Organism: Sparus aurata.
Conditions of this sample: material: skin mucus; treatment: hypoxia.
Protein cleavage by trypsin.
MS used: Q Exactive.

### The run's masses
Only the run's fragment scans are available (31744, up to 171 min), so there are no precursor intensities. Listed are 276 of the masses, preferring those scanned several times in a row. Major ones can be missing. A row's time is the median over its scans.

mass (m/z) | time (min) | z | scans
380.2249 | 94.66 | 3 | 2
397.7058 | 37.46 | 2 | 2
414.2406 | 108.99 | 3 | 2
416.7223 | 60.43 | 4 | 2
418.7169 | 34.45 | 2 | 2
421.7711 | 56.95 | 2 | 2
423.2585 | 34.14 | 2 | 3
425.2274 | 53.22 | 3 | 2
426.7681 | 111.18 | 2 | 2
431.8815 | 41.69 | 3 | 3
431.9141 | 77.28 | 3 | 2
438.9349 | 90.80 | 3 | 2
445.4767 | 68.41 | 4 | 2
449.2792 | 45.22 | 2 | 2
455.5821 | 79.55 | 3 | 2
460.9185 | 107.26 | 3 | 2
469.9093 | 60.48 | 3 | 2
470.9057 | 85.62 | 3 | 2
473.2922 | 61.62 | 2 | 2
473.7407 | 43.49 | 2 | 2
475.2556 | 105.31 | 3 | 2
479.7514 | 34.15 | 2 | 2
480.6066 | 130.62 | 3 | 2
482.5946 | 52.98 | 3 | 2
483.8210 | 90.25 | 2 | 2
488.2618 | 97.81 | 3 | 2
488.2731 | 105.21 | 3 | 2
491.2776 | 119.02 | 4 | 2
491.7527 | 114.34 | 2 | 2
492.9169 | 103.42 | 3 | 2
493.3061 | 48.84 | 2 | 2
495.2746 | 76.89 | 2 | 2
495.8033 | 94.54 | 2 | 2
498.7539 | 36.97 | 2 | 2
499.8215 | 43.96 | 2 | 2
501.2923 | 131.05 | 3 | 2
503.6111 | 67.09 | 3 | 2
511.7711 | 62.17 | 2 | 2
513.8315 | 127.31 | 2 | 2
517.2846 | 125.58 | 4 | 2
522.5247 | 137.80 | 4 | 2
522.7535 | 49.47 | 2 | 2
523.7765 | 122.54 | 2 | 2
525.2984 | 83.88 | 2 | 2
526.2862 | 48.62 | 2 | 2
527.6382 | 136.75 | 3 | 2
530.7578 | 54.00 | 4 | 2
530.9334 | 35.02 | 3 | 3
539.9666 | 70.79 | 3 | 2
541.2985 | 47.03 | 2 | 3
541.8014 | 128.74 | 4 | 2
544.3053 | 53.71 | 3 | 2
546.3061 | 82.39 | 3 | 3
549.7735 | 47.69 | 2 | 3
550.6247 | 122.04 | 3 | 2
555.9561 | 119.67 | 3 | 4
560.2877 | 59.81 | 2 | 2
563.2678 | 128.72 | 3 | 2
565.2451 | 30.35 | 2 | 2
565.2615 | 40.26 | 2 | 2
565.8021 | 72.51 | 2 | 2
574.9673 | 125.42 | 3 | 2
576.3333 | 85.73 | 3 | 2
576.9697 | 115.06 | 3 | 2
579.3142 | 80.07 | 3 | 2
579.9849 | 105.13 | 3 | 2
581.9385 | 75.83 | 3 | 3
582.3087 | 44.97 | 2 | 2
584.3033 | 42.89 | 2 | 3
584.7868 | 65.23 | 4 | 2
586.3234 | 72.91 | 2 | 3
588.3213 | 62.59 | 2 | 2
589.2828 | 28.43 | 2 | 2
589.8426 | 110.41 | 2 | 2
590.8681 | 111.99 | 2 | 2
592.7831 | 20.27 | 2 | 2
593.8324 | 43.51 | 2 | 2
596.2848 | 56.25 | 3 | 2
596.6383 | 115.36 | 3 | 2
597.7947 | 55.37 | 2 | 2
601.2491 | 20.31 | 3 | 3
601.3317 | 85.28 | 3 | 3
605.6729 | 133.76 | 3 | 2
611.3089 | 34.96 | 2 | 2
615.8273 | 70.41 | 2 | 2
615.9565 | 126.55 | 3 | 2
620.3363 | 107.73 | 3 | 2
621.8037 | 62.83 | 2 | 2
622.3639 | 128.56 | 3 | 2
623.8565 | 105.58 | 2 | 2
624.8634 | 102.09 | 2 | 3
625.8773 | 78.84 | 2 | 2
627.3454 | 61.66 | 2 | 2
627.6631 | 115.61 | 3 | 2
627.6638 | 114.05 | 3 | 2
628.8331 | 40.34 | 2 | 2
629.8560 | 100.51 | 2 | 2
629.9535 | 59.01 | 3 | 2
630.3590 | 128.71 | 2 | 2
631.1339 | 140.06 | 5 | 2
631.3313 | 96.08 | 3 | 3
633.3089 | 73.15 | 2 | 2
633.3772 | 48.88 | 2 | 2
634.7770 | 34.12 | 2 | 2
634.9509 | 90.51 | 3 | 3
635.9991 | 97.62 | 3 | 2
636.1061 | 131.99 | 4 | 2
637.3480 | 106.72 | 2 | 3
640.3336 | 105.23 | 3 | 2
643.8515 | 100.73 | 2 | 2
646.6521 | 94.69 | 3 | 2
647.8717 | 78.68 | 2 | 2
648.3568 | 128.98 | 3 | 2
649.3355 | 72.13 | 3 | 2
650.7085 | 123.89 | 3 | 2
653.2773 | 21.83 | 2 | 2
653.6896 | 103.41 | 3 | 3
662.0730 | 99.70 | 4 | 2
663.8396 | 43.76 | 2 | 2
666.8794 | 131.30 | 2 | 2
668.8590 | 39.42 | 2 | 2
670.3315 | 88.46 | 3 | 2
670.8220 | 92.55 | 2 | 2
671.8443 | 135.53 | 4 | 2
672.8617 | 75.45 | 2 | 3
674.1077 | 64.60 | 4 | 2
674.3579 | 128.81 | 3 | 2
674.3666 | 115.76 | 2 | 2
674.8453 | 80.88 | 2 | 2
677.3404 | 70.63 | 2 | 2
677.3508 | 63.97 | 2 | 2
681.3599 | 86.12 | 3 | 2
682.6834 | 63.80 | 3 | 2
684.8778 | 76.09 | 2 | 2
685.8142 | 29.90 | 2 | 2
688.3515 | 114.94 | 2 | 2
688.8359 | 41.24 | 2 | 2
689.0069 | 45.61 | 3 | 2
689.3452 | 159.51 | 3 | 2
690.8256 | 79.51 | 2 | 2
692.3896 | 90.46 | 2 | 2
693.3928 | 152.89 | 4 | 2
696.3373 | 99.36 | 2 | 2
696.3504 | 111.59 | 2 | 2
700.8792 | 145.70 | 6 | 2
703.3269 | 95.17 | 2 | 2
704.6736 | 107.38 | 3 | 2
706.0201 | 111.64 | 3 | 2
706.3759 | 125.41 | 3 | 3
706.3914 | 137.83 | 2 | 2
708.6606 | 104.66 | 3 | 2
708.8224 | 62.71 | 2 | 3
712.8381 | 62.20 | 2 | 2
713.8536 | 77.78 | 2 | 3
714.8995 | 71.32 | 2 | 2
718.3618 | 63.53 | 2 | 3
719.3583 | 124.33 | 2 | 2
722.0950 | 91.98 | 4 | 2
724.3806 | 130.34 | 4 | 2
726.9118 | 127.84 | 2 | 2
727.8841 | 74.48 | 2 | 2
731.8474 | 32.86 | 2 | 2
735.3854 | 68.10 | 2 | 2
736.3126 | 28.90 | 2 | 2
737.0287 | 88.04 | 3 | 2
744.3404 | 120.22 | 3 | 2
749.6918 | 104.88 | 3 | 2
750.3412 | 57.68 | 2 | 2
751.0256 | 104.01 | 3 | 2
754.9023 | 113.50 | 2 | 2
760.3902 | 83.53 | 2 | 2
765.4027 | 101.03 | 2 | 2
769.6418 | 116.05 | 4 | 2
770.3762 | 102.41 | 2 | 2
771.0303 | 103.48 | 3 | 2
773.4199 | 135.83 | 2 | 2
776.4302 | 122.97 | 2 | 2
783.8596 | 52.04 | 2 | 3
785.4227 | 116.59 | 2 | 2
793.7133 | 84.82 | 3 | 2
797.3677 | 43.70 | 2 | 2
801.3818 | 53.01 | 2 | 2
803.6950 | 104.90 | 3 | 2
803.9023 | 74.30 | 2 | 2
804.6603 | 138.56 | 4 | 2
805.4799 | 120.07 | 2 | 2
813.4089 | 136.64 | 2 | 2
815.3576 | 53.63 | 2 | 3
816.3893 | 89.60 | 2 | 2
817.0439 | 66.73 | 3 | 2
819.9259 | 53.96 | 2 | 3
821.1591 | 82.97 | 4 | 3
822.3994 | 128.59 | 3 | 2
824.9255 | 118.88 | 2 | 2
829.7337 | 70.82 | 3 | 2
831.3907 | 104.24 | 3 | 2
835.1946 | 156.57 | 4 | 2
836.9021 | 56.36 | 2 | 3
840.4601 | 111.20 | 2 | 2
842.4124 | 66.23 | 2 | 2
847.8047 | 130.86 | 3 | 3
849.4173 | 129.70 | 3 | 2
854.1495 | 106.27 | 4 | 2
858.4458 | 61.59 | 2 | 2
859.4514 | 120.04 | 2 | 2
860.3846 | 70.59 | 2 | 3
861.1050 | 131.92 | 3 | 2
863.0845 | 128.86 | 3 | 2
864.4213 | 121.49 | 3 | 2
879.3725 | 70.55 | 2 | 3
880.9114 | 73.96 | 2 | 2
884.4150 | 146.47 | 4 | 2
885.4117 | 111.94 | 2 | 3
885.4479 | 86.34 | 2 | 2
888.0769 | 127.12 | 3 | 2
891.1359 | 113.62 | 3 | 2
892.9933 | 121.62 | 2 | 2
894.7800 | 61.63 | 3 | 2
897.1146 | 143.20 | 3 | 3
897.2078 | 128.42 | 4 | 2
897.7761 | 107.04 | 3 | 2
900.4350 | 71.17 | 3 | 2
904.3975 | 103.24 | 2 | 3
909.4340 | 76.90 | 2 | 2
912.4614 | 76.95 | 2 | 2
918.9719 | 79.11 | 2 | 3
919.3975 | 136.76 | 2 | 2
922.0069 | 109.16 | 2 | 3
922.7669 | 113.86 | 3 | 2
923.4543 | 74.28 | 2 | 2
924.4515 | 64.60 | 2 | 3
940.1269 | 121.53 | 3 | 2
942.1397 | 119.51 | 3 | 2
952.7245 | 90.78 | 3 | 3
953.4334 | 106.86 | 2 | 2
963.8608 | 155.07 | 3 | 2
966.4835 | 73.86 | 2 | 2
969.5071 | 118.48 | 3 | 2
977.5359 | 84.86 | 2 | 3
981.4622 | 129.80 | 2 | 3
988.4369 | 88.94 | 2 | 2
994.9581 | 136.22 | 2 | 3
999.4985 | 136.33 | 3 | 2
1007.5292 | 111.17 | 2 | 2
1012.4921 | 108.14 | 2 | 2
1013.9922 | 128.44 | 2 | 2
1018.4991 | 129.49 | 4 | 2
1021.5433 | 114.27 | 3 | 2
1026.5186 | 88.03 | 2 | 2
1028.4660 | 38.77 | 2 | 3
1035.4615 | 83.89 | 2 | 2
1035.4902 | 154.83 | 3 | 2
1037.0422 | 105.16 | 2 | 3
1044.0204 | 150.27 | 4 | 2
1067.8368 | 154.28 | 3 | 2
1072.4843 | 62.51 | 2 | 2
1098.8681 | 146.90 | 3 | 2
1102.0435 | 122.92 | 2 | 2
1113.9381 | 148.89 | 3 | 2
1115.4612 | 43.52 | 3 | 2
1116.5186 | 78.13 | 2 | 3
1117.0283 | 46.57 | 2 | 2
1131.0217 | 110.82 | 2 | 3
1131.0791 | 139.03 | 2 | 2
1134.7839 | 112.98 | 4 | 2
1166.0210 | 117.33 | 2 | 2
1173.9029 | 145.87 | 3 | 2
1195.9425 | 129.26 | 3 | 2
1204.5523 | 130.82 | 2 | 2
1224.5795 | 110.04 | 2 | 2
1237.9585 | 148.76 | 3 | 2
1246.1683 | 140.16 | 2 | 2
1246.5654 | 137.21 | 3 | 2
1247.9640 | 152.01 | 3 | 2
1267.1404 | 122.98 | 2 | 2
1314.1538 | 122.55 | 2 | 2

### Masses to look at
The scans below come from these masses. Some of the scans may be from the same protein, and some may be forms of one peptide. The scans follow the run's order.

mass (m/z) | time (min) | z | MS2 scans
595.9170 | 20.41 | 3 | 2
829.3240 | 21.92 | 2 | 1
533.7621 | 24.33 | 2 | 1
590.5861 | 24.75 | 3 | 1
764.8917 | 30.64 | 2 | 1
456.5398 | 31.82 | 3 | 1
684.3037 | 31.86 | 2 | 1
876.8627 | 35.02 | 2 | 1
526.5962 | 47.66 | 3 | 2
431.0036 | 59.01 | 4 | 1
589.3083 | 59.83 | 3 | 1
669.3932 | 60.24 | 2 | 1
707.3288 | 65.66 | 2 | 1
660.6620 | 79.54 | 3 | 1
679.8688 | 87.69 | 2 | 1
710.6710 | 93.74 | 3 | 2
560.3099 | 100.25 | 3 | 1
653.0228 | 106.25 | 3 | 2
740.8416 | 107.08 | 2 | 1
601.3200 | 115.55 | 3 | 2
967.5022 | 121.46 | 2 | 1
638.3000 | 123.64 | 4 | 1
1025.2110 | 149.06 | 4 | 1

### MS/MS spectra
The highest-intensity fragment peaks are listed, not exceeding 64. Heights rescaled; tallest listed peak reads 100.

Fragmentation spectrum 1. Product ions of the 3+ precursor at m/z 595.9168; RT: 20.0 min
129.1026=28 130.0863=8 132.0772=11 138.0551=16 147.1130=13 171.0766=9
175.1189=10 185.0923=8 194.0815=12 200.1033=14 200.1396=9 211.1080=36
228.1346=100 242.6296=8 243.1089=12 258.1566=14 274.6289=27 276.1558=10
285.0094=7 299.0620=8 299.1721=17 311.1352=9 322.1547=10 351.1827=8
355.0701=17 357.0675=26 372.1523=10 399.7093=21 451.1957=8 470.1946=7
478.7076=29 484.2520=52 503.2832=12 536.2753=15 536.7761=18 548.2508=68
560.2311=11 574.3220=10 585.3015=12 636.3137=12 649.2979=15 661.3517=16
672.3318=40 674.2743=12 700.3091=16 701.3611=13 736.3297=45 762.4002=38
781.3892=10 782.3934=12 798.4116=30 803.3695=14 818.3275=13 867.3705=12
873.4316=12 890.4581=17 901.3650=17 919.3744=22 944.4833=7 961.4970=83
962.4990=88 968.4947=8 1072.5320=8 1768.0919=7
Sequences that fit:
#1 KNDSDNSGTMSTPEM[Oxidation]R (confidence 99%)
Source protein: calpain-2 (LOC115583005, A0A671UTC0)
Interpreted peaks:
* 171.0766 = b_3-17^2+
* 175.1189 = y_1
* 242.6296 = y_4-64^2+
* 258.1566 = y_2-64
* 274.6289 = y_4^2+
* 322.1547 = y_2
* 372.1523 = b_7-18^2+
* 451.1957 = y_3
* 484.2520 = y_4-64
* 548.2508 = y_4
* 560.2311 = b_5
* 585.3015 = y_5-64
* 649.2979 = y_5
* 672.3318 = y_6-64
* 674.2743 = b_6
* 736.3297 = y_6
* 803.3695 = y_7-64
* 818.3275 = b_8
* 867.3705 = y_7
* 901.3650 = b_9-18
* 919.3744 = b_9

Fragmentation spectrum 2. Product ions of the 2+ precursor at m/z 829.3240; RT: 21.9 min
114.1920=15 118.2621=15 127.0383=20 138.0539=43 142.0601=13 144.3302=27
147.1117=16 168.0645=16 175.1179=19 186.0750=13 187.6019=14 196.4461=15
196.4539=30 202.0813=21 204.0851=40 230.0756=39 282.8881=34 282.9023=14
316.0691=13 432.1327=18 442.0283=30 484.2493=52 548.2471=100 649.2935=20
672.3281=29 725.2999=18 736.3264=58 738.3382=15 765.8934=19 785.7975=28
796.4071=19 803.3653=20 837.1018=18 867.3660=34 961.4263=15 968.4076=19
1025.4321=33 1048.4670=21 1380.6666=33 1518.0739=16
Compared with scan 1, this peptide measures about 128.10 Da lighter. The peaks in common include scan 1's y_1, y_4, y_5, y_6 and y_7. Shifted by that mass: that scan's b_5 to 432.1327 (b_4 here).
Sequences that fit:
#1 NDSDNSGTMSTPEM[Oxidation]R (confidence 99%)
Source protein: calpain-2 (LOC115583005, A0A671UTC0)
Interpreted peaks:
* 175.1179 = y_1
* 202.0813 = a_2
* 230.0756 = b_2
* 432.1327 = b_4
* 484.2493 = y_4-64
* 548.2471 = y_4
* 649.2935 = y_5
* 672.3281 = y_6-64
* 736.3264 = y_6
* 803.3653 = y_7-64
* 867.3660 = y_7
* 968.4076 = y_8
* 1025.4321 = y_9
* 1048.4670 = y_10-64

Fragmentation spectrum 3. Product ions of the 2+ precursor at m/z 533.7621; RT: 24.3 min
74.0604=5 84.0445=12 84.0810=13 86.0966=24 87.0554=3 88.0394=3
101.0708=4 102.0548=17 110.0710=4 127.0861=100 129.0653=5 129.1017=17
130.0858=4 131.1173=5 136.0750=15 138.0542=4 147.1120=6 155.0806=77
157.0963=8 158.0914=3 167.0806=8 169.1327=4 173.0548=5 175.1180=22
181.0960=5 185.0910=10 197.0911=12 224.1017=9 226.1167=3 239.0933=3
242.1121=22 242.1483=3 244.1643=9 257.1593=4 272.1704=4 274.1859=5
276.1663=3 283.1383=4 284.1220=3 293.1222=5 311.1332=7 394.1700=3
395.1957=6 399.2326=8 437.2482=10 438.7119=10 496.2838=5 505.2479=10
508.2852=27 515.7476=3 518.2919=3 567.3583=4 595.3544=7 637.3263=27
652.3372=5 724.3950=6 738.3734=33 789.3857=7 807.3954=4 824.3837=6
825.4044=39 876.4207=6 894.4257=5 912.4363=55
Sequences that fit:
#1 GPSSTEAYVR (confidence 99%)
Source protein: Phosphoinositide phospholipase C (PLCD1, A0A671YCM3)
Interpreted peaks:
* 74.0604 = imm(T)
* 84.0445 = imm(E-18)
* 102.0548 = imm(E)
* 127.0861 = a_2
* 136.0750 = imm(Y)
* 155.0806 = b_2
* 157.0963 = PS-28 internal
* 158.0914 = y_1-17
* 167.0806 = PS-18 internal
* 175.1180 = y_1
* 185.0910 = PS internal
* 224.1017 = b_3-18
* 242.1121 = b_3
* 257.1593 = y_2-17
* 274.1859 = y_2
* 311.1332 = b_4-18
* 437.2482 = y_3
* 505.2479 = y_9^2+
* 508.2852 = y_4
* 637.3263 = y_5
* 738.3734 = y_6
* 807.3954 = y_7-18
* 825.4044 = y_7
* 894.4257 = y_8-18
* 912.4363 = y_8

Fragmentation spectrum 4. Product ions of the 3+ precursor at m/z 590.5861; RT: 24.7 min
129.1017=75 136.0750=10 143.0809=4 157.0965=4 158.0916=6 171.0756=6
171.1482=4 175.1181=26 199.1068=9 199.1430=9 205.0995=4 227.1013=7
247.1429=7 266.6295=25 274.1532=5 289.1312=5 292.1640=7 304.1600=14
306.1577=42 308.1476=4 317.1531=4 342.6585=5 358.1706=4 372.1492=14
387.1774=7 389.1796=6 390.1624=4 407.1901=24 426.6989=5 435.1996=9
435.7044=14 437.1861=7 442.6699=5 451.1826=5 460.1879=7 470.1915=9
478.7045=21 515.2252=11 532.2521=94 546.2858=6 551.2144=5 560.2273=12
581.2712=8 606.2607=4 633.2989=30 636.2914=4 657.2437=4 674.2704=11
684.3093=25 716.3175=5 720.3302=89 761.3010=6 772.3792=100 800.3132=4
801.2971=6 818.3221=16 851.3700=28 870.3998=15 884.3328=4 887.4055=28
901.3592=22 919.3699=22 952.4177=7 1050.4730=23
Against scan 1, the neutral mass is about 15.99 Da lighter. Recurring here: scan 1's b_5, b_6, b_8, b_9 and y_1. Moved by the same mass, divided by the ion's charge: that scan's y_2 to 306.1577, y_3 to 435.1996, y_4 to 532.2521, y_4^2+ to 266.6295, y_5 to 633.2989.
Sequences that fit:
#1 KNDSDNSGTMSTPEMR (confidence 99%)
Source protein: calpain-2 (LOC115583005, A0A671UTC0)
Interpreted peaks:
* 158.0916 = y_1-17
* 171.0756 = b_3-17^2+
* 175.1181 = y_1
* 199.1068 = TP internal
* 227.1013 = PE internal
* 266.6295 = y_4^2+
* 289.1312 = y_2-17
* 306.1577 = y_2
* 308.1476 = y_5-18^2+
* 317.1531 = y_5^2+
* 358.1706 = b_3
* 372.1492 = b_7-18^2+
* 435.1996 = y_3
* 451.1826 = b_9-18^2+
* 460.1879 = b_9^2+
* 515.2252 = y_4-17
* 532.2521 = y_4
* 560.2273 = b_5
* 633.2989 = y_5
* 657.2437 = b_6-17
* 674.2704 = b_6
* 720.3302 = y_6
* 761.3010 = b_7
* 800.3132 = b_8-18
* 801.2971 = b_8-17
* 818.3221 = b_8
* 851.3700 = y_7
* 901.3592 = b_9-18
* 919.3699 = b_9
* 952.4177 = y_8
Probably co-isolated: KYDPELEER, 2+, precursor 589.79. Ions: b_2 292.1640, y_2 304.1600, b_3 407.1901, y_4 546.2858, y_6 772.3792, y_7 887.4055, y_8 1050.4730

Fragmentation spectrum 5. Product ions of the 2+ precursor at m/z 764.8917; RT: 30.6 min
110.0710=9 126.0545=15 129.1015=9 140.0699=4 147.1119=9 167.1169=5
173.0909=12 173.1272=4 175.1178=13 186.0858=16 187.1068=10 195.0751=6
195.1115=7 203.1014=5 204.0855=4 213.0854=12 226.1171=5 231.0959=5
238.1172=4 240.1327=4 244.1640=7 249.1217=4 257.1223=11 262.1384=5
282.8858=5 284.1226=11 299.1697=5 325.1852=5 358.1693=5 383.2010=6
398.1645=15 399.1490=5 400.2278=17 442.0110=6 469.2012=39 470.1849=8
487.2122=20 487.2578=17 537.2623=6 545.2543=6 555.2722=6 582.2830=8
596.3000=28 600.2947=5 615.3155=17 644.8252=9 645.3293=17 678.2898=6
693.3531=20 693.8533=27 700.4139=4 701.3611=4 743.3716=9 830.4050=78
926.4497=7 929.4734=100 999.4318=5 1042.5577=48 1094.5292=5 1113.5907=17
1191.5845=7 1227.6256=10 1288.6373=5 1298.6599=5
Sequences that fit:
#1 ETANAIVSQQSPQR (confidence 99%)
Source protein: Replication factor C subunit 3 (RFC3, A0A671X8M5)
Interpreted peaks:
* 173.0909 = TA internal
* 175.1178 = y_1
* 186.0858 = AN internal
* 187.1068 = VS internal
* 203.1014 = a_2
* 213.0854 = b_2-18
* 226.1171 = PQ internal
* 231.0959 = b_2
* 257.1223 = QQ internal
* 284.1226 = b_3-18
* 299.1697 = NAI internal
* 358.1693 = TANA internal
* 383.2010 = y_3-17
* 398.1645 = b_4-18
* 399.1490 = b_4-17
* 400.2278 = y_3
* 469.2012 = b_5-18
* 470.1849 = b_5-17
* 487.2122 = b_5
* 487.2578 = y_4
* 582.2830 = b_6-18
* 600.2947 = b_6
* 615.3155 = y_5
* 743.3716 = y_6
* 830.4050 = y_7
* 929.4734 = y_8
* 1042.5577 = y_9
* 1113.5907 = y_10
* 1227.6256 = y_11
* 1298.6599 = y_12

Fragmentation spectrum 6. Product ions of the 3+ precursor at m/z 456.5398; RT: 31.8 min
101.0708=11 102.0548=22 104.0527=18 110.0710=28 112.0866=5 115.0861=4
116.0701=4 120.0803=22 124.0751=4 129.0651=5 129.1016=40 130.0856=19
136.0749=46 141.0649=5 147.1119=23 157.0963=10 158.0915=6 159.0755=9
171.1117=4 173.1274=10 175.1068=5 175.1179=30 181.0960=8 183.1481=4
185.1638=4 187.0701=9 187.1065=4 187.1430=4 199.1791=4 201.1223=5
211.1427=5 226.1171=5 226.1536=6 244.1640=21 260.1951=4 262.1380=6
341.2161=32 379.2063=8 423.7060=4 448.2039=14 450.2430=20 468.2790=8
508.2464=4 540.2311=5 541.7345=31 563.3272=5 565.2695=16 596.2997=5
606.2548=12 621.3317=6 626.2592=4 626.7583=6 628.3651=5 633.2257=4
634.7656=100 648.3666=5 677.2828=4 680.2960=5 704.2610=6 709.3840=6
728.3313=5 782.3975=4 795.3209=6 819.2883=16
Sequences that fit:
#1 VGEMRDDDFQR (confidence 99%)
Source protein: Dual specificity mitogen-activated protein kinase kinase 2 (map2k2b, A0A671X2R8)
Interpreted peaks:
* 101.0708 = imm(Q)
* 102.0548 = imm(E)
* 104.0527 = imm(M)
* 112.0866 = imm(R-17)
* 120.0803 = imm(F)
* 129.1016 = a_2
* 157.0963 = b_2
* 158.0915 = y_1-17
* 159.0755 = GE-28 internal
* 175.1179 = y_1
* 187.0701 = GE internal
* 450.2430 = y_3
* 541.7345 = y_8^2+
* 565.2695 = y_4
* 606.2548 = y_9^2+
* 626.2592 = y_10-17^2+
* 626.7583 = y_10-17^2+ iso1
* 634.7656 = y_10^2+
* 680.2960 = y_5
* 795.3209 = y_6

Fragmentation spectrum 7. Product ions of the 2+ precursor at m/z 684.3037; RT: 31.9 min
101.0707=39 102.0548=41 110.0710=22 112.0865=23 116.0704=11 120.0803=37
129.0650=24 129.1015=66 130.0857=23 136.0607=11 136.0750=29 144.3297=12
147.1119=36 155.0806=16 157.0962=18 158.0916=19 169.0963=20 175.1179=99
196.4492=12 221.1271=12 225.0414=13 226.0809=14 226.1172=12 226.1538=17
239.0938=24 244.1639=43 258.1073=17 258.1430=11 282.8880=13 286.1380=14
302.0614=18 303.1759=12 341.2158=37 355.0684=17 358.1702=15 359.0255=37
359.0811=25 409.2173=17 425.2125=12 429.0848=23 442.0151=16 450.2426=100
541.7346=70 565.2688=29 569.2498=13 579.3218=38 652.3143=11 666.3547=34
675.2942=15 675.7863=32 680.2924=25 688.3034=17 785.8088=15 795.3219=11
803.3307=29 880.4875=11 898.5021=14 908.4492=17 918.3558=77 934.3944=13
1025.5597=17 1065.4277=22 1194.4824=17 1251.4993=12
Same neutral mass as scan 6, at another charge and at about the same time. Recurring here: that scan's b_2, y_1, y_3, y_4, y_5, y_6 and y_8^2+.
Sequences that fit:
#1 VGEMRDDDFQR (confidence 99%)
Source protein: Dual specificity mitogen-activated protein kinase kinase 2 (map2k2b, A0A671X2R8)
Interpreted peaks:
* 101.0707 = imm(Q)
* 102.0548 = imm(E)
* 112.0865 = imm(R-17)
* 120.0803 = imm(F)
* 129.1015 = a_2
* 157.0962 = b_2
* 158.0916 = y_1-17
* 175.1179 = y_1
* 258.1430 = a_3
* 286.1380 = b_3
* 303.1759 = y_2
* 450.2426 = y_3
* 541.7346 = y_8^2+
* 565.2688 = y_4
* 675.2942 = precursor-18^2+
* 675.7863 = precursor-17^2+
* 680.2924 = y_5
* 688.3034 = b_6
* 795.3219 = y_6
* 803.3307 = b_7
* 918.3558 = b_8
* 934.3944 = y_7-17
* 1065.4277 = b_9
* 1194.4824 = y_9-17
* 1251.4993 = y_10-17

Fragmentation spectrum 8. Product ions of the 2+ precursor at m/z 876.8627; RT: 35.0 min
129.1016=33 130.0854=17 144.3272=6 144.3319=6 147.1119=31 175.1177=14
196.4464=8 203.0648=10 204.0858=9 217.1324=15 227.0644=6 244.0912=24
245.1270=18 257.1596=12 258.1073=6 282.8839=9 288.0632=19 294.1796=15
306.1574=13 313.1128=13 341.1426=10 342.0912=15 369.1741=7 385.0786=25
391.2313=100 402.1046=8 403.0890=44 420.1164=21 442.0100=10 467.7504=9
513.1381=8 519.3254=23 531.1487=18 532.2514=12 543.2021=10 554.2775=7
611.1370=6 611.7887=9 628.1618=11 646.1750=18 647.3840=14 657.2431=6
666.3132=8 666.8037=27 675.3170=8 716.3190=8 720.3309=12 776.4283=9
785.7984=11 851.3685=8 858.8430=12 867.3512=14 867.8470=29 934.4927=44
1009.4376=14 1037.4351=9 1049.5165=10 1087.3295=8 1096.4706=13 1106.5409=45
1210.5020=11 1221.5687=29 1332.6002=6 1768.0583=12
Sequences that fit:
#1 KN[Ammonia-loss]DSDNSGTMSTPEMR (confidence 35%)
#2 something unlisted (confidence 65%)
Source protein: calpain-2 (LOC115583005, A0A671UTC0), if the peptide is right
Interpreted peaks:
* 175.1177 = y_1
* 306.1574 = y_2
* 341.1426 = b_3
* 532.2514 = y_4
* 543.2021 = b_5
* 657.2431 = b_6
* 720.3309 = y_6
* 851.3685 = y_7
* 867.8470 = precursor-18^2+
* 1009.4376 = y_9
* 1096.4706 = y_10
* 1210.5020 = y_11

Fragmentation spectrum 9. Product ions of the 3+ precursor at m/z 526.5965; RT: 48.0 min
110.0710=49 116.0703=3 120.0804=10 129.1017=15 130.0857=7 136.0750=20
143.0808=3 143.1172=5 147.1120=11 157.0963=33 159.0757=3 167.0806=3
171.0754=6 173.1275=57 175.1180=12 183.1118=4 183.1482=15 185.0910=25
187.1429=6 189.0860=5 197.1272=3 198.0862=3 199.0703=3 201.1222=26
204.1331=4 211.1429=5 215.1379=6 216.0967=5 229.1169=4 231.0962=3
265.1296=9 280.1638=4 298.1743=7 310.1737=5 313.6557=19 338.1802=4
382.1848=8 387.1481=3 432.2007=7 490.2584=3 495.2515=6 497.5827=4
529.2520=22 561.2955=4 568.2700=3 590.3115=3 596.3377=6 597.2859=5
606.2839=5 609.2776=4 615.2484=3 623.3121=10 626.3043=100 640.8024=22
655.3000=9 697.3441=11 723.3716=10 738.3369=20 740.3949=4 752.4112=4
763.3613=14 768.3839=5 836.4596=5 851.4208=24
Sequences that fit:
#1 SPLSTESLHPPPC[Carbamidomethyl]R (confidence 99%)
Source protein: Calcium regulated heat stable protein 1 (carhsp1, A0A671XST8)
Interpreted peaks:
* 110.0710 = imm(H)
* 157.0963 = a_2
* 167.0806 = b_2-18
* 171.0754 = ST-18 internal
* 173.1275 = LS-28 internal
* 175.1180 = y_1
* 183.1118 = LS-18 internal
* 183.1482 = PL-28 internal
* 185.0910 = b_2
* 189.0860 = ST internal
* 201.1222 = LS internal
* 211.1429 = PL internal
* 231.0962 = TE internal
* 265.1296 = y_4^2+
* 280.1638 = b_3-18
* 298.1743 = b_3
* 313.6557 = y_5^2+
* 338.1802 = SLH internal
* 382.1848 = y_6^2+
* 432.2007 = y_3
* 497.5827 = y_13^3+
* 529.2520 = y_4
* 597.2859 = y_10^2+
* 609.2776 = y_5-17
* 626.3043 = y_5
* 640.8024 = y_11^2+
* 697.3441 = y_12^2+
* 763.3613 = y_6

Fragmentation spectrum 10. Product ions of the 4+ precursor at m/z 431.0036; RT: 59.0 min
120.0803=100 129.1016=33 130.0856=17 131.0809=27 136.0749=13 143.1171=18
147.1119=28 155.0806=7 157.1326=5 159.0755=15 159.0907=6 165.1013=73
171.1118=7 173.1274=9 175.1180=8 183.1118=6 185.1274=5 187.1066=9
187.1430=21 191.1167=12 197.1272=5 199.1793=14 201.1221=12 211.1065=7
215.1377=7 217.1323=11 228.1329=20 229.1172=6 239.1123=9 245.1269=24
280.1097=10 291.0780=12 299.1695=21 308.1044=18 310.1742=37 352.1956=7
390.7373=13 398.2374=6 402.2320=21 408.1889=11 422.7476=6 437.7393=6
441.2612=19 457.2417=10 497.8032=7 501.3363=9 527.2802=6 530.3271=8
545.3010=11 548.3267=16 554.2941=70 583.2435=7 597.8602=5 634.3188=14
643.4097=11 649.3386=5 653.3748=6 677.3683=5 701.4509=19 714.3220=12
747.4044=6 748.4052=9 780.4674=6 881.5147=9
Sequences that fit:
#1 VQAVEVTITHLKPGTK (confidence 99%)
Source protein: Calcium regulated heat stable protein 1 (carhsp1, A0A671XST8)
Interpreted peaks:
* 129.1016 = y_1-18
* 130.0856 = y_1-17
* 147.1119 = y_1
* 211.1065 = b_2-17
* 228.1329 = b_2
* 299.1695 = b_3
* 352.1956 = ITH internal
* 390.7373 = y_7^2+
* 398.2374 = b_4
* 402.2320 = y_4
* 441.2612 = y_8^2+
* 497.8032 = y_9^2+
* 527.2802 = b_5
* 530.3271 = y_5
* 548.3267 = y_10^2+
* 597.8602 = y_11^2+
* 643.4097 = y_6
* 653.3748 = y_12-18^2+
* 780.4674 = y_7
* 881.5147 = y_8

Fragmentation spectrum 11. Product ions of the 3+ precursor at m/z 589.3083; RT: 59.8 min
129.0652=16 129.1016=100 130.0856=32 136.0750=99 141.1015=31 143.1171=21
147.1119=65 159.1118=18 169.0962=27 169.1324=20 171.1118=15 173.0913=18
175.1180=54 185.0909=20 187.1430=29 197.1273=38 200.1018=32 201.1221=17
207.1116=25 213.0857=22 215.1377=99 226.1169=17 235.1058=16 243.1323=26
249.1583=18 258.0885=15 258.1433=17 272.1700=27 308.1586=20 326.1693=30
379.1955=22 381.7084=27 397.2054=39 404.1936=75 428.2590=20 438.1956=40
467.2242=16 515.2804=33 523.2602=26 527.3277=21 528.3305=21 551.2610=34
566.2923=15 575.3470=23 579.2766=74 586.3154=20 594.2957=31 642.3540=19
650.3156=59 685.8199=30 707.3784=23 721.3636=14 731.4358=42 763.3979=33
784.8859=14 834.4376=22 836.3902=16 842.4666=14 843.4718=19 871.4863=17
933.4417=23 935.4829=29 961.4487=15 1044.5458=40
Sequences that fit:
#1 APVKPPQDPDAVFPC[Carbamidomethyl]K (confidence 90%)
Source protein: Mitotic deacetylase associated SANT domain protein a (MIDEAS, A0A671W0L5)
Interpreted peaks:
* 129.1016 = y_1-18
* 130.0856 = y_1-17
* 141.1015 = a_2
* 147.1119 = y_1
* 169.0962 = b_2
* 404.1936 = y_3
* 467.2242 = y_8^2+
* 523.2602 = b_10^2+
* 551.2610 = y_4
* 685.8199 = y_12^2+
* 721.3636 = y_6
* 836.3902 = y_7
* 933.4417 = y_8

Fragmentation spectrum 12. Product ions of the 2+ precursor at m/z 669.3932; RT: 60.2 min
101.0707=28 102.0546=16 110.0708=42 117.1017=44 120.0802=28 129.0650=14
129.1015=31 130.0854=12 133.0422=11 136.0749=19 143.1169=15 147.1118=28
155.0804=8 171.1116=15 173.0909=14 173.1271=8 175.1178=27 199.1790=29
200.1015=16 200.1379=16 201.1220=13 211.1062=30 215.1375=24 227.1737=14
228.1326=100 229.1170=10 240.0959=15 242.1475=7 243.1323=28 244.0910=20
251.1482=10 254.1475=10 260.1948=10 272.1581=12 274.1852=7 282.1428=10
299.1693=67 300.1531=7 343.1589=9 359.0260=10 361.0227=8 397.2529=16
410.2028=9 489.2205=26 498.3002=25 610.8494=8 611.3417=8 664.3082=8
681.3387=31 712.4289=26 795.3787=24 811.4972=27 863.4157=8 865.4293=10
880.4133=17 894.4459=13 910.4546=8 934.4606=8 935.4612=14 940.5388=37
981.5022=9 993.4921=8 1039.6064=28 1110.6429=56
Compared with scan 10, this peptide measures about 383.21 Da lighter. Shared peaks include scan 10's b_2, b_3 and y_1. Moved by the same mass: that scan's y_6 to 260.1948 (y_2 here), y_7 to 397.2529 (y_3 here), y_8 to 498.3002 (y_4 here).
Sequences that fit:
#1 VQAVEVTITHLK (confidence 99%)
Source protein: Calcium regulated heat stable protein 1 (carhsp1, A0A671XST8)
Interpreted peaks:
* 101.0707 = imm(Q)
* 102.0546 = imm(E)
* 110.0708 = imm(H)
* 129.1015 = y_1-18
* 130.0854 = y_1-17
* 143.1169 = AV-28 internal
* 147.1118 = y_1
* 171.1116 = AV internal
* 173.1271 = VT-28 internal
* 200.1015 = QA internal
* 200.1379 = a_2
* 201.1220 = VT internal
* 211.1062 = b_2-17
* 215.1375 = TI internal
* 228.1326 = b_2
* 229.1170 = VE internal
* 251.1482 = HL internal
* 260.1948 = y_2
* 282.1428 = b_3-17
* 299.1693 = b_3
* 300.1531 = AVE internal
* 397.2529 = y_3
* 498.3002 = y_4
* 610.8494 = y_11-18^2+
* 611.3417 = y_11-17^2+
* 712.4289 = y_6
* 811.4972 = y_7
* 940.5388 = y_8
* 1039.6064 = y_9
* 1110.6429 = y_10

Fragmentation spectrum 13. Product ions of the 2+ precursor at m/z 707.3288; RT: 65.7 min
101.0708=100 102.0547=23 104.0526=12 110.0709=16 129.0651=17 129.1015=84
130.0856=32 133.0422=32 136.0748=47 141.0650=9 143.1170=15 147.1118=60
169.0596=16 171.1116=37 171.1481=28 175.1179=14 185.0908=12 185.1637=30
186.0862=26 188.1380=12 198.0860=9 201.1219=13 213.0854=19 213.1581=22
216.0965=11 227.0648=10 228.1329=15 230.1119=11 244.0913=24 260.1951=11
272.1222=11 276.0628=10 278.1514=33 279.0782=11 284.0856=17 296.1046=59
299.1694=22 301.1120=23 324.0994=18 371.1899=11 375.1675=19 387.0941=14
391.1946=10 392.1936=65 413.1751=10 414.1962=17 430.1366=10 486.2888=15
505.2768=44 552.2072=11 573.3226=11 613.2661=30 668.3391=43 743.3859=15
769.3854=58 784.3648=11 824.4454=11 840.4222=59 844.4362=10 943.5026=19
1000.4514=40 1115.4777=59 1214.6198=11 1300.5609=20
Sequences that fit:
#1 LGQDC[Carbamidomethyl]ATYLNMK (confidence 99%)
Source protein: Si:ch211-210b2.2 (LOC115569421, A0A671TIB5)
Interpreted peaks:
* 101.0708 = imm(Q)
* 104.0526 = imm(M)
* 129.1015 = y_1-18
* 130.0856 = y_1-17
* 133.0422 = imm(C(cam))
* 136.0748 = imm(Y)
* 143.1170 = a_2
* 147.1118 = y_1
* 171.1116 = b_2
* 186.0862 = GQ internal
* 216.0965 = QD-28 internal
* 228.1329 = LN internal
* 244.0913 = QD internal
* 276.0628 = DC[Carbamidomethyl] internal
* 278.1514 = y_2
* 299.1694 = b_3
* 301.1120 = GQD internal
* 375.1675 = y_3-17
* 391.1946 = YLN internal
* 392.1936 = y_3
* 414.1962 = b_4
* 505.2768 = y_4
* 613.2661 = y_10-18^2+
* 668.3391 = y_5
* 769.3854 = y_6
* 840.4222 = y_7
* 1000.4514 = y_8
* 1115.4777 = y_9
* 1300.5609 = y_11

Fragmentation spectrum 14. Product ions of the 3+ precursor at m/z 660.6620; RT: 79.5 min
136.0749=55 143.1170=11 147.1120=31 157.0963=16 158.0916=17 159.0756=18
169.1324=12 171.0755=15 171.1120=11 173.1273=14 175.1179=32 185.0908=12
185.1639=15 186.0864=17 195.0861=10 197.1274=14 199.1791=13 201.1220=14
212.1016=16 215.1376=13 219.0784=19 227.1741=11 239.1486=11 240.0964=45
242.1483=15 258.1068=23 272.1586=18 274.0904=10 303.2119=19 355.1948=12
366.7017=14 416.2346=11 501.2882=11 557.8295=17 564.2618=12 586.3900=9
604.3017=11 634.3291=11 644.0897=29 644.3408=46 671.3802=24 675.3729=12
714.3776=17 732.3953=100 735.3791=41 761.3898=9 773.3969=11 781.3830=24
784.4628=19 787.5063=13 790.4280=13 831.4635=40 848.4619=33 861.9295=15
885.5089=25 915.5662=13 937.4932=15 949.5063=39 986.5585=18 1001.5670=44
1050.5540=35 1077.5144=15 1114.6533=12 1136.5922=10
Sequences that fit:
#1 EQSNDEYLGLVGGTVDRK (confidence 99%)
Source protein: ARF guanine nucleotide exchange factor 1 (ARFGEF1, A0A671YJR3)
Interpreted peaks:
* 136.0749 = imm(Y)
* 147.1120 = y_1
* 240.0964 = b_2-18
* 258.1068 = b_2
* 303.2119 = y_2
* 366.7017 = y_7^2+
* 416.2346 = y_8^2+
* 501.2882 = y_10^2+
* 557.8295 = y_11^2+
* 675.3729 = y_6
* 732.3953 = y_7
* 761.3898 = y_14^2+
* 831.4635 = y_8
* 861.9295 = y_16^2+
* 1001.5670 = y_10
* 1114.6533 = y_11

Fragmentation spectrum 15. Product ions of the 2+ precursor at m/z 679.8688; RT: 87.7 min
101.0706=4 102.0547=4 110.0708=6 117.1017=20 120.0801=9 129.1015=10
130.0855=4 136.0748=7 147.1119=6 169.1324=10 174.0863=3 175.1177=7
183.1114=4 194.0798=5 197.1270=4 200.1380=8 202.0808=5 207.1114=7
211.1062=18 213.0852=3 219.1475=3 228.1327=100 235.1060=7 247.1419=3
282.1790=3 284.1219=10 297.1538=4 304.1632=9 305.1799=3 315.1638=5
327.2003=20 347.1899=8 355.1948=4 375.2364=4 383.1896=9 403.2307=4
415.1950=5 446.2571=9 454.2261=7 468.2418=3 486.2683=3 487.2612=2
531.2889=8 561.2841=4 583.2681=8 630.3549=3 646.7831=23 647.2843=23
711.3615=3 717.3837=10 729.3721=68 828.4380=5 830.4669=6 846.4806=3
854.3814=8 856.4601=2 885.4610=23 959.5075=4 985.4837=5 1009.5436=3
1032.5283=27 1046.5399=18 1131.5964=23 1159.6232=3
Sequences that fit:
#1 VQVFGVPADVAEK (confidence 99%)
Source protein: Phosphoinositide phospholipase C (PLCD1, A0A671YCM3)
Interpreted peaks:
* 101.0706 = imm(Q)
* 102.0547 = imm(E)
* 120.0801 = imm(F)
* 129.1015 = y_1-18
* 130.0855 = y_1-17
* 147.1119 = y_1
* 169.1324 = VP-28 internal
* 197.1270 = VP internal
* 200.1380 = a_2
* 211.1062 = b_2-17
* 219.1475 = VF-28 internal
* 228.1327 = b_2
* 247.1419 = VF internal
* 284.1219 = PAD internal
* 304.1632 = VFG internal
* 327.2003 = b_3
* 347.1899 = y_3
* 383.1896 = VPAD internal
* 403.2307 = VFGV internal
* 446.2571 = y_4
* 454.2261 = PADVA internal
* 531.2889 = b_5
* 561.2841 = y_5
* 583.2681 = PADVAE internal
* 630.3549 = b_6
* 711.3615 = y_7-18
* 729.3721 = y_7
* 828.4380 = y_8
* 885.4610 = y_9
* 1032.5283 = y_10
* 1131.5964 = y_11

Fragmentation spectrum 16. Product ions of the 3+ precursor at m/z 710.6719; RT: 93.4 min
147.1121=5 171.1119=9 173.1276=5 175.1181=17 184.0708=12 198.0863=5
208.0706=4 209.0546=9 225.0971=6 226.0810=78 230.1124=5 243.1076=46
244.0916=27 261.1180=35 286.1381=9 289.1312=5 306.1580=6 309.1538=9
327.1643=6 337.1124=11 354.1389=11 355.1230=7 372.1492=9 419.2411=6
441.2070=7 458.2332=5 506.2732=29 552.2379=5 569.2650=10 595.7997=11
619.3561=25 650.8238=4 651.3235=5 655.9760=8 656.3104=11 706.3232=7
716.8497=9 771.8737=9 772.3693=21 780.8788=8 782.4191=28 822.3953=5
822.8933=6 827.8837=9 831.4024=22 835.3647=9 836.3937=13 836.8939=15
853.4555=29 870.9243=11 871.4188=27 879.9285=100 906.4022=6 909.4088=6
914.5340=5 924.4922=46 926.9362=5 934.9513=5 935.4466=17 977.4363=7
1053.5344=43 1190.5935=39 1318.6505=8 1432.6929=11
Sequences that fit:
#1 [Acetyl]-SNQPTQNQHEAAYLSLMR (confidence 99%)
Source protein: Si:ch211-210b2.2 (LOC115569421, A0A671TIB5)
Interpreted peaks:
* 175.1181 = y_1
* 226.0810 = b_2-18
* 230.1124 = TQ internal
* 243.1076 = NQ internal
* 244.0916 = b_2
* 289.1312 = y_2-17
* 306.1580 = y_2
* 309.1538 = QPT-18 internal
* 327.1643 = QPT internal
* 354.1389 = b_3-18
* 355.1230 = b_3-17
* 372.1492 = b_3
* 419.2411 = y_3
* 441.2070 = NQPT internal
* 506.2732 = y_4
* 552.2379 = b_5-18
* 569.2650 = PTQNQ internal
* 595.7997 = y_10^2+
* 619.3561 = y_5
* 650.8238 = y_11-18^2+
* 651.3235 = y_11-18^2+ iso1
* 706.3232 = PTQNQH internal
* 716.8497 = y_12^2+
* 771.8737 = y_13-18^2+
* 772.3693 = y_13-17^2+
* 780.8788 = y_13^2+
* 782.4191 = y_6
* 822.3953 = y_14-18^2+
* 822.8933 = y_14-17^2+
* 831.4024 = y_14^2+
* 853.4555 = y_7
* 870.9243 = y_15-18^2+
* 871.4188 = y_15-17^2+
* 879.9285 = y_15^2+
* 924.4922 = y_8
* 934.9513 = y_16-18^2+
* 935.4466 = y_16-17^2+
* 1053.5344 = y_9
* 1190.5935 = y_10
* 1318.6505 = y_11
* 1432.6929 = y_12

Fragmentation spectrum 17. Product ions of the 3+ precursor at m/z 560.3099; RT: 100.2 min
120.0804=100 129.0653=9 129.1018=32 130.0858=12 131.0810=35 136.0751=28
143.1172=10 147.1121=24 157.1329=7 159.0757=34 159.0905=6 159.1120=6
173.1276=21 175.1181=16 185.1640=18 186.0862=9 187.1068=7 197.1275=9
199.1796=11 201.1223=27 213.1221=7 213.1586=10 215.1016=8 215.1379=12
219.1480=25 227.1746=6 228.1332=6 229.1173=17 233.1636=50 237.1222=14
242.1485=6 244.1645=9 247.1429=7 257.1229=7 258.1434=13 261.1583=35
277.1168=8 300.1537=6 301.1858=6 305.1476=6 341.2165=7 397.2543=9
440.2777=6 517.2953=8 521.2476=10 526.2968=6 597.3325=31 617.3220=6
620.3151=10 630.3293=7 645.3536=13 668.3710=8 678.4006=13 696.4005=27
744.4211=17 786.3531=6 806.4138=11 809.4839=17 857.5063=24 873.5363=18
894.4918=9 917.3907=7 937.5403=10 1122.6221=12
Sequences that fit:
#1 SAVDLAGGAQIVAEHIK (confidence 99%)
Source protein: Rap1 GTPase-GDP dissociation stimulator 1 (RAP1GDS1, A0A671UIR1)
Interpreted peaks:
* 129.1018 = y_1-18
* 130.0858 = y_1-17
* 131.0810 = a_2
* 147.1121 = y_1
* 159.0757 = b_2
* 186.0862 = AGG internal
* 242.1485 = LAG internal
* 257.1229 = GAQ internal
* 258.1434 = b_3
* 300.1537 = DLA internal
* 341.2165 = QIV internal
* 397.2543 = y_3
* 526.2968 = y_4
* 597.3325 = y_5
* 696.4005 = y_6
* 809.4839 = y_7
* 937.5403 = y_8
* 1122.6221 = y_11

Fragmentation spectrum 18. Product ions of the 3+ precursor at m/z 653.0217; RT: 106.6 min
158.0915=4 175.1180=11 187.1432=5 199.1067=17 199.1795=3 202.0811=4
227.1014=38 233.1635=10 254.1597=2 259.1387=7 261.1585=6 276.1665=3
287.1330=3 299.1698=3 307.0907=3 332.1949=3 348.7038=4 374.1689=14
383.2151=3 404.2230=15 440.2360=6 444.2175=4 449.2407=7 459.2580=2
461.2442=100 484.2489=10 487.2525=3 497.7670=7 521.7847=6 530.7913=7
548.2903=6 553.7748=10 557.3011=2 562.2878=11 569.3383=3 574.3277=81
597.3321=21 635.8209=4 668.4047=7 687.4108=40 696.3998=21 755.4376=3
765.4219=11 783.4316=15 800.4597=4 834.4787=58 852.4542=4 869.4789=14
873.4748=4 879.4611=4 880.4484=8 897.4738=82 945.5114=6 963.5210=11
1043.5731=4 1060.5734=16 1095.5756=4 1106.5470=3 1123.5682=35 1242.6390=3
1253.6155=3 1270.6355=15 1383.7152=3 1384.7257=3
Sequences that fit:
#1 RPTELVSNPEFILGGATR (confidence 99%)
Source protein: calpain-2 (LOC115583005, A0A671UTC0)
Interpreted peaks:
* 158.0915 = y_1-17
* 175.1180 = y_1
* 199.1067 = PT internal
* 202.0811 = SN internal
* 227.1014 = PE internal
* 233.1635 = FI-28 internal
* 254.1597 = b_2
* 259.1387 = y_2-17
* 261.1585 = FI internal
* 276.1665 = y_2
* 287.1330 = GGAT internal
* 299.1698 = b_5^2+
* 348.7038 = b_6^2+
* 374.1689 = PEF internal
* 383.2151 = b_7-18^2+
* 404.2230 = y_4
* 440.2360 = b_8-18^2+
* 444.2175 = y_5-17
* 449.2407 = b_8^2+
* 461.2442 = y_5
* 484.2489 = b_4
* 487.2525 = PEFI internal
* 497.7670 = b_9^2+
* 521.7847 = y_10-18^2+
* 530.7913 = y_10^2+
* 553.7748 = b_10-17^2+
* 557.3011 = y_6-17
* 562.2878 = b_10^2+
* 569.3383 = a_5
* 574.3277 = y_6
* 597.3321 = b_5
* 635.8209 = b_11^2+
* 668.4047 = a_6
* 687.4108 = y_7
* 696.3998 = b_6
* 755.4376 = a_7
* 765.4219 = b_7-18
* 783.4316 = b_7
* 834.4787 = y_8
* 852.4542 = y_16^2+
* 869.4789 = a_8
* 879.4611 = b_8-18
* 880.4484 = b_8-17
* 897.4738 = b_8
* 945.5114 = y_9-18
* 963.5210 = y_9
* 1060.5734 = y_10
* 1095.5756 = a_10
* 1106.5470 = b_10-17
* 1123.5682 = b_10
* 1242.6390 = a_11
* 1253.6155 = b_11-17
* 1270.6355 = b_11
* 1383.7152 = b_12
* 1384.7257 = b_12 iso1

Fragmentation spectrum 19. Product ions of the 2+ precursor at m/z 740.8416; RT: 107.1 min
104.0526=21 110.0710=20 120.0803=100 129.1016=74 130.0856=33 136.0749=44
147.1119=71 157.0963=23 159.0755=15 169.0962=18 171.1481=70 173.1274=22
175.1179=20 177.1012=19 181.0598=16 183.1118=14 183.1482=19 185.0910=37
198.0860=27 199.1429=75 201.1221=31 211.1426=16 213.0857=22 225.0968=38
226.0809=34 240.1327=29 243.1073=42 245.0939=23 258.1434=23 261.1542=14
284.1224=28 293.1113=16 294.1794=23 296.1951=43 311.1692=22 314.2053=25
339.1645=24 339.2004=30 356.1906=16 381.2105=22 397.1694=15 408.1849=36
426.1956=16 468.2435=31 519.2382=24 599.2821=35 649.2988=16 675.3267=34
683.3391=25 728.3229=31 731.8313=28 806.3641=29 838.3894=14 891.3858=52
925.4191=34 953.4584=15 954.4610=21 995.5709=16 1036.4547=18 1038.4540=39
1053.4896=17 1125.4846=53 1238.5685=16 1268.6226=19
Sequences that fit:
#1 QNLSFYEMSSFK (confidence 99%)
Source protein: Phosphoinositide phospholipase C (PLCD1, A0A671YCM3)
Interpreted peaks:
* 104.0526 = imm(M)
* 120.0803 = imm(F)
* 129.1016 = y_1-18
* 130.0856 = y_1-17
* 136.0749 = imm(Y)
* 147.1119 = y_1
* 173.1274 = LS-28 internal
* 183.1118 = LS-18 internal
* 201.1221 = LS internal
* 225.0968 = b_2-18
* 226.0809 = b_2-17
* 243.1073 = b_2
* 293.1113 = YE internal
* 294.1794 = y_2
* 339.1645 = b_3-17
* 356.1906 = b_3
* 381.2105 = y_3
* 426.1956 = b_4-17
* 468.2435 = y_4
* 599.2821 = y_5
* 728.3229 = y_6
* 731.8313 = precursor-18^2+
* 891.3858 = y_7
* 1038.4540 = y_8
* 1125.4846 = y_9
* 1238.5685 = y_10

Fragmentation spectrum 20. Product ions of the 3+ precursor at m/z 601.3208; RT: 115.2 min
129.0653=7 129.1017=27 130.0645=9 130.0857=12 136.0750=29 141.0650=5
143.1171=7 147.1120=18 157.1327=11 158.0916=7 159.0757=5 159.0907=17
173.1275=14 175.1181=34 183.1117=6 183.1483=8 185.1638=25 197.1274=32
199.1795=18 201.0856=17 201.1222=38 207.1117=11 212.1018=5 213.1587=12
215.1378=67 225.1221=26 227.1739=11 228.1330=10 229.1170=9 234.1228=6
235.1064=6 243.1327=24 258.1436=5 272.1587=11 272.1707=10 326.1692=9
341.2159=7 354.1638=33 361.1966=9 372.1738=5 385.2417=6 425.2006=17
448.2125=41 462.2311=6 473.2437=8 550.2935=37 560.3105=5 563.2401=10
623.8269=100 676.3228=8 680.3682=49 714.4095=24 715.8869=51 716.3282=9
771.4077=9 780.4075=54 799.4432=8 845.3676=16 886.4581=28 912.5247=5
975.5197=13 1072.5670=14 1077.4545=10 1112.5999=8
Sequences that fit:
#1 ELEAIFGRPILDGSER (confidence 99%)
Source protein: Dual specificity mitogen-activated protein kinase kinase 2 (map2k2b, A0A671X2R8)
Interpreted peaks:
* 158.0916 = y_1-17
* 175.1181 = y_1
* 199.1795 = IL-28 internal
* 201.0856 = EA internal
* 201.1222 = LD-28 internal
* 215.1378 = a_2
* 225.1221 = b_2-18
* 227.1739 = IL internal
* 229.1170 = LD internal
* 243.1327 = b_2
* 354.1638 = b_3-18
* 361.1966 = FGR internal
* 372.1738 = b_3
* 425.2006 = b_4-18
* 448.2125 = y_4
* 550.2935 = y_10^2+
* 563.2401 = y_5
* 623.8269 = y_11^2+
* 676.3228 = y_6
* 680.3682 = y_12^2+
* 715.8869 = y_13^2+
* 780.4075 = y_14^2+
* 886.4581 = y_8

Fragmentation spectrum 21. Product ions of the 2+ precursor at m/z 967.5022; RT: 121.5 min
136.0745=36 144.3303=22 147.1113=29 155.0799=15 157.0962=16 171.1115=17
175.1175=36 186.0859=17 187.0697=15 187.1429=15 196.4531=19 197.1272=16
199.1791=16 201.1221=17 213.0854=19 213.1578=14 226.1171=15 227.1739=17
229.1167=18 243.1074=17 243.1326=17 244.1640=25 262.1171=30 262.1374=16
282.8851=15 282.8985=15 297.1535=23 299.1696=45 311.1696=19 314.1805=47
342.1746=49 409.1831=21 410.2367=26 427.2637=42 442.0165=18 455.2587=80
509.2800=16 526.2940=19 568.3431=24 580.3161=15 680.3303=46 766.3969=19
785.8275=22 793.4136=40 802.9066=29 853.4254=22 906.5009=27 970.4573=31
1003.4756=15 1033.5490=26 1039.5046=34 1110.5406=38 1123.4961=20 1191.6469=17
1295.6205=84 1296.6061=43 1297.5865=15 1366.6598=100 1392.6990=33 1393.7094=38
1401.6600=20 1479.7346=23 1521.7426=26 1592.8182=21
Sequences that fit:
#1 AGGGVLIAGQAWSWAGAHPK (confidence 99%)
Source protein: Si:ch211-210b2.2 (LOC115569421, A0A671TIB5)
Interpreted peaks:
* 147.1113 = y_1
* 186.0859 = b_3
* 243.1074 = b_4
* 244.1640 = y_2
* 314.1805 = a_5
* 342.1746 = b_5
* 427.2637 = a_6
* 455.2587 = b_6
* 509.2800 = y_5
* 568.3431 = b_7
* 580.3161 = y_6
* 766.3969 = y_7
* 853.4254 = y_8
* 1039.5046 = y_9
* 1110.5406 = y_10
* 1295.6205 = y_12
* 1366.6598 = y_13
* 1479.7346 = y_14
* 1592.8182 = y_15

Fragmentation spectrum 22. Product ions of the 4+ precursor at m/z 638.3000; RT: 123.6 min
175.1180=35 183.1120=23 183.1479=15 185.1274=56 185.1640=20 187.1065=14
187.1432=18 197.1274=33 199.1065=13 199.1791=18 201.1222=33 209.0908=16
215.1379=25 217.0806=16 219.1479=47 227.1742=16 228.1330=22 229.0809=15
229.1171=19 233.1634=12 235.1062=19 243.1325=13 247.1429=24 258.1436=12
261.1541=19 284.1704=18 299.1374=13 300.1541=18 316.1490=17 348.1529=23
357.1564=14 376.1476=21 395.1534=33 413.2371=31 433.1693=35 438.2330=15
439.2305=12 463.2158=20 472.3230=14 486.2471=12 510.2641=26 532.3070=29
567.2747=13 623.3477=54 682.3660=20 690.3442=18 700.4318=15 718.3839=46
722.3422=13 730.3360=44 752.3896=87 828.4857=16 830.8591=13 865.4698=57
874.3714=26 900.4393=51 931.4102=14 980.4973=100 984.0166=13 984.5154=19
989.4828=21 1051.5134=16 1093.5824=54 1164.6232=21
Sequences that fit:
#1 FVTDVQISC[Carbamidomethyl]GWMHSGYPVMAHK (confidence 90%)
Source protein: Si:ch211-210b2.2 (LOC115569421, A0A671TIB5)
Interpreted peaks:
* 219.1479 = a_2
* 247.1429 = b_2
* 284.1704 = y_2
* 463.2158 = b_4
* 486.2471 = y_4
* 682.3660 = y_6
* 690.3442 = b_6
* 830.8591 = y_14^2+
* 874.3714 = y_15^2+
* 989.4828 = y_9

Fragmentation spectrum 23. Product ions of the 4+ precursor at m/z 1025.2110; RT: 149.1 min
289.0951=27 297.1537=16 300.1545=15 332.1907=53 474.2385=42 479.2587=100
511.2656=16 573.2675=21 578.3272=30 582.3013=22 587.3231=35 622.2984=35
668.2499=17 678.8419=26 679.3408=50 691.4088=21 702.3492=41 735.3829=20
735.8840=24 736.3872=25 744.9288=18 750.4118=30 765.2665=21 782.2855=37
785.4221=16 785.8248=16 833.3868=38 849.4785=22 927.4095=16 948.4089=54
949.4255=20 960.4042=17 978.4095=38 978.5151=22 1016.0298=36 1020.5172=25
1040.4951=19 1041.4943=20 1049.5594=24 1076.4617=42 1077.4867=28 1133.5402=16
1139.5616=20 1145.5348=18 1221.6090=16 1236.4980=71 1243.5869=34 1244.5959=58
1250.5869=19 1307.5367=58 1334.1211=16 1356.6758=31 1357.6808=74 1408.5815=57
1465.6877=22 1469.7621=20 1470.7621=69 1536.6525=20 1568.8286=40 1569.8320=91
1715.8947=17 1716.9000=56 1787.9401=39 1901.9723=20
Sequences that fit:
#1 TDSSNYNPVPLWNAGC[Carbamidomethyl]QIVALNFQTAC[Carbamidomethyl]QDMDLNQGR (confidence 90%)
Source protein: Phosphoinositide phospholipase C (PLCD1, A0A671YCM3)
Interpreted peaks:
* 289.0951 = AGC[Carbamidomethyl] internal
* 474.2385 = y_4
* 511.2656 = PLWN internal
* 582.3013 = PLWNA internal
* 587.3231 = y_5
* 668.2499 = b_6
* 702.3492 = y_6
* 765.2665 = b_7-17
* 782.2855 = b_7
* 833.3868 = y_7
* 948.4089 = y_8
* 960.4042 = b_9-18
* 978.4095 = b_9
* 1076.4617 = y_9
* 1236.4980 = y_10
* 1307.5367 = y_11
* 1408.5815 = y_12
* 1536.6525 = y_13

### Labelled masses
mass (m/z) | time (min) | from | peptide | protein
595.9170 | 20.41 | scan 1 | KNDSDNSGTMSTPEM[Oxidation]R | calpain-2 (A0A671UTC0)
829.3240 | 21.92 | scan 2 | NDSDNSGTMSTPEM[Oxidation]R | calpain-2 (A0A671UTC0)
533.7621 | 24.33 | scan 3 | GPSSTEAYVR | PLCD1
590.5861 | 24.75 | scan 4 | KNDSDNSGTMSTPEMR | calpain-2 (A0A671UTC0)
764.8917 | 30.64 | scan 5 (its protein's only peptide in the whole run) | ETANAIVSQQSPQR | RFC3 (rests on one peptide)
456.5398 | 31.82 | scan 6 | VGEMRDDDFQR | map2k2b
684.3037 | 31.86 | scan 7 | VGEMRDDDFQR | map2k2b
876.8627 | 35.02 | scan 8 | KN[Ammonia-loss]DSDNSGTMSTPEMR (only a guess) | calpain-2 (A0A671UTC0), if the peptide is right
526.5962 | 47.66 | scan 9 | SPLSTESLHPPPC[Carbamidomethyl]R | carhsp1
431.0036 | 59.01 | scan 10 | VQAVEVTITHLKPGTK | carhsp1
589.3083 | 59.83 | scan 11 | APVKPPQDPDAVFPC[Carbamidomethyl]K | MIDEAS
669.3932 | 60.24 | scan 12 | VQAVEVTITHLK | carhsp1
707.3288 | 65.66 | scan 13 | LGQDC[Carbamidomethyl]ATYLNMK | Si:ch211-210b2.2 (A0A671TIB5)
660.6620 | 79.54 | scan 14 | EQSNDEYLGLVGGTVDRK | ARFGEF1
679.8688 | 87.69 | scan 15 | VQVFGVPADVAEK | PLCD1
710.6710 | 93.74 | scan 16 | [Acetyl]-SNQPTQNQHEAAYLSLMR | Si:ch211-210b2.2 (A0A671TIB5)
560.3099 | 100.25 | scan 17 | SAVDLAGGAQIVAEHIK | RAP1GDS1
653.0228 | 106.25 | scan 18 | RPTELVSNPEFILGGATR | calpain-2 (A0A671UTC0)
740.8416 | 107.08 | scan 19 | QNLSFYEMSSFK | PLCD1
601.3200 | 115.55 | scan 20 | ELEAIFGRPILDGSER | map2k2b
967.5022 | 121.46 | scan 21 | AGGGVLIAGQAWSWAGAHPK | Si:ch211-210b2.2 (A0A671TIB5)
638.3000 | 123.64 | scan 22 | FVTDVQISC[Carbamidomethyl]GWMHSGYPVMAHK | Si:ch211-210b2.2 (A0A671TIB5)
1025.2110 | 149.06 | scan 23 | TDSSNYNPVPLWNAGC[Carbamidomethyl]QIVALNFQTAC[Carbamidomethyl]QDMDLNQGR | PLCD1

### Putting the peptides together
- Scans 1, 2, 4 and 18: 3 peptides of calpain-2 (LOC115583005, A0A671UTC0). These scans cover residues 77-94 and 611-626 of its 709 residues. Scan 8 may belong here too.
- Scans 3, 15, 19 and 23: 4 peptides of Phosphoinositide phospholipase C (PLCD1, A0A671YCM3). These scans cover residues 342-351, 529-540, 573-608 and 674-686 of its 774 residues.
- Scans 6, 7 and 20: 2 peptides of Dual specificity mitogen-activated protein kinase kinase 2 (map2k2b, A0A671X2R8). These scans cover residues 63-73 and 273-288 of its 399 residues.
- Scans 9, 10 and 12: 3 peptides of Calcium regulated heat stable protein 1 (carhsp1, A0A671XST8). These scans cover residues 27-40 and 136-151 of its 162 residues.
- Scans 13, 16, 21 and 22: 4 peptides of Si:ch211-210b2.2 (LOC115569421, A0A671TIB5). These scans cover residues 2-19, 153-172, 450-461 and 717-738 of its 918 residues.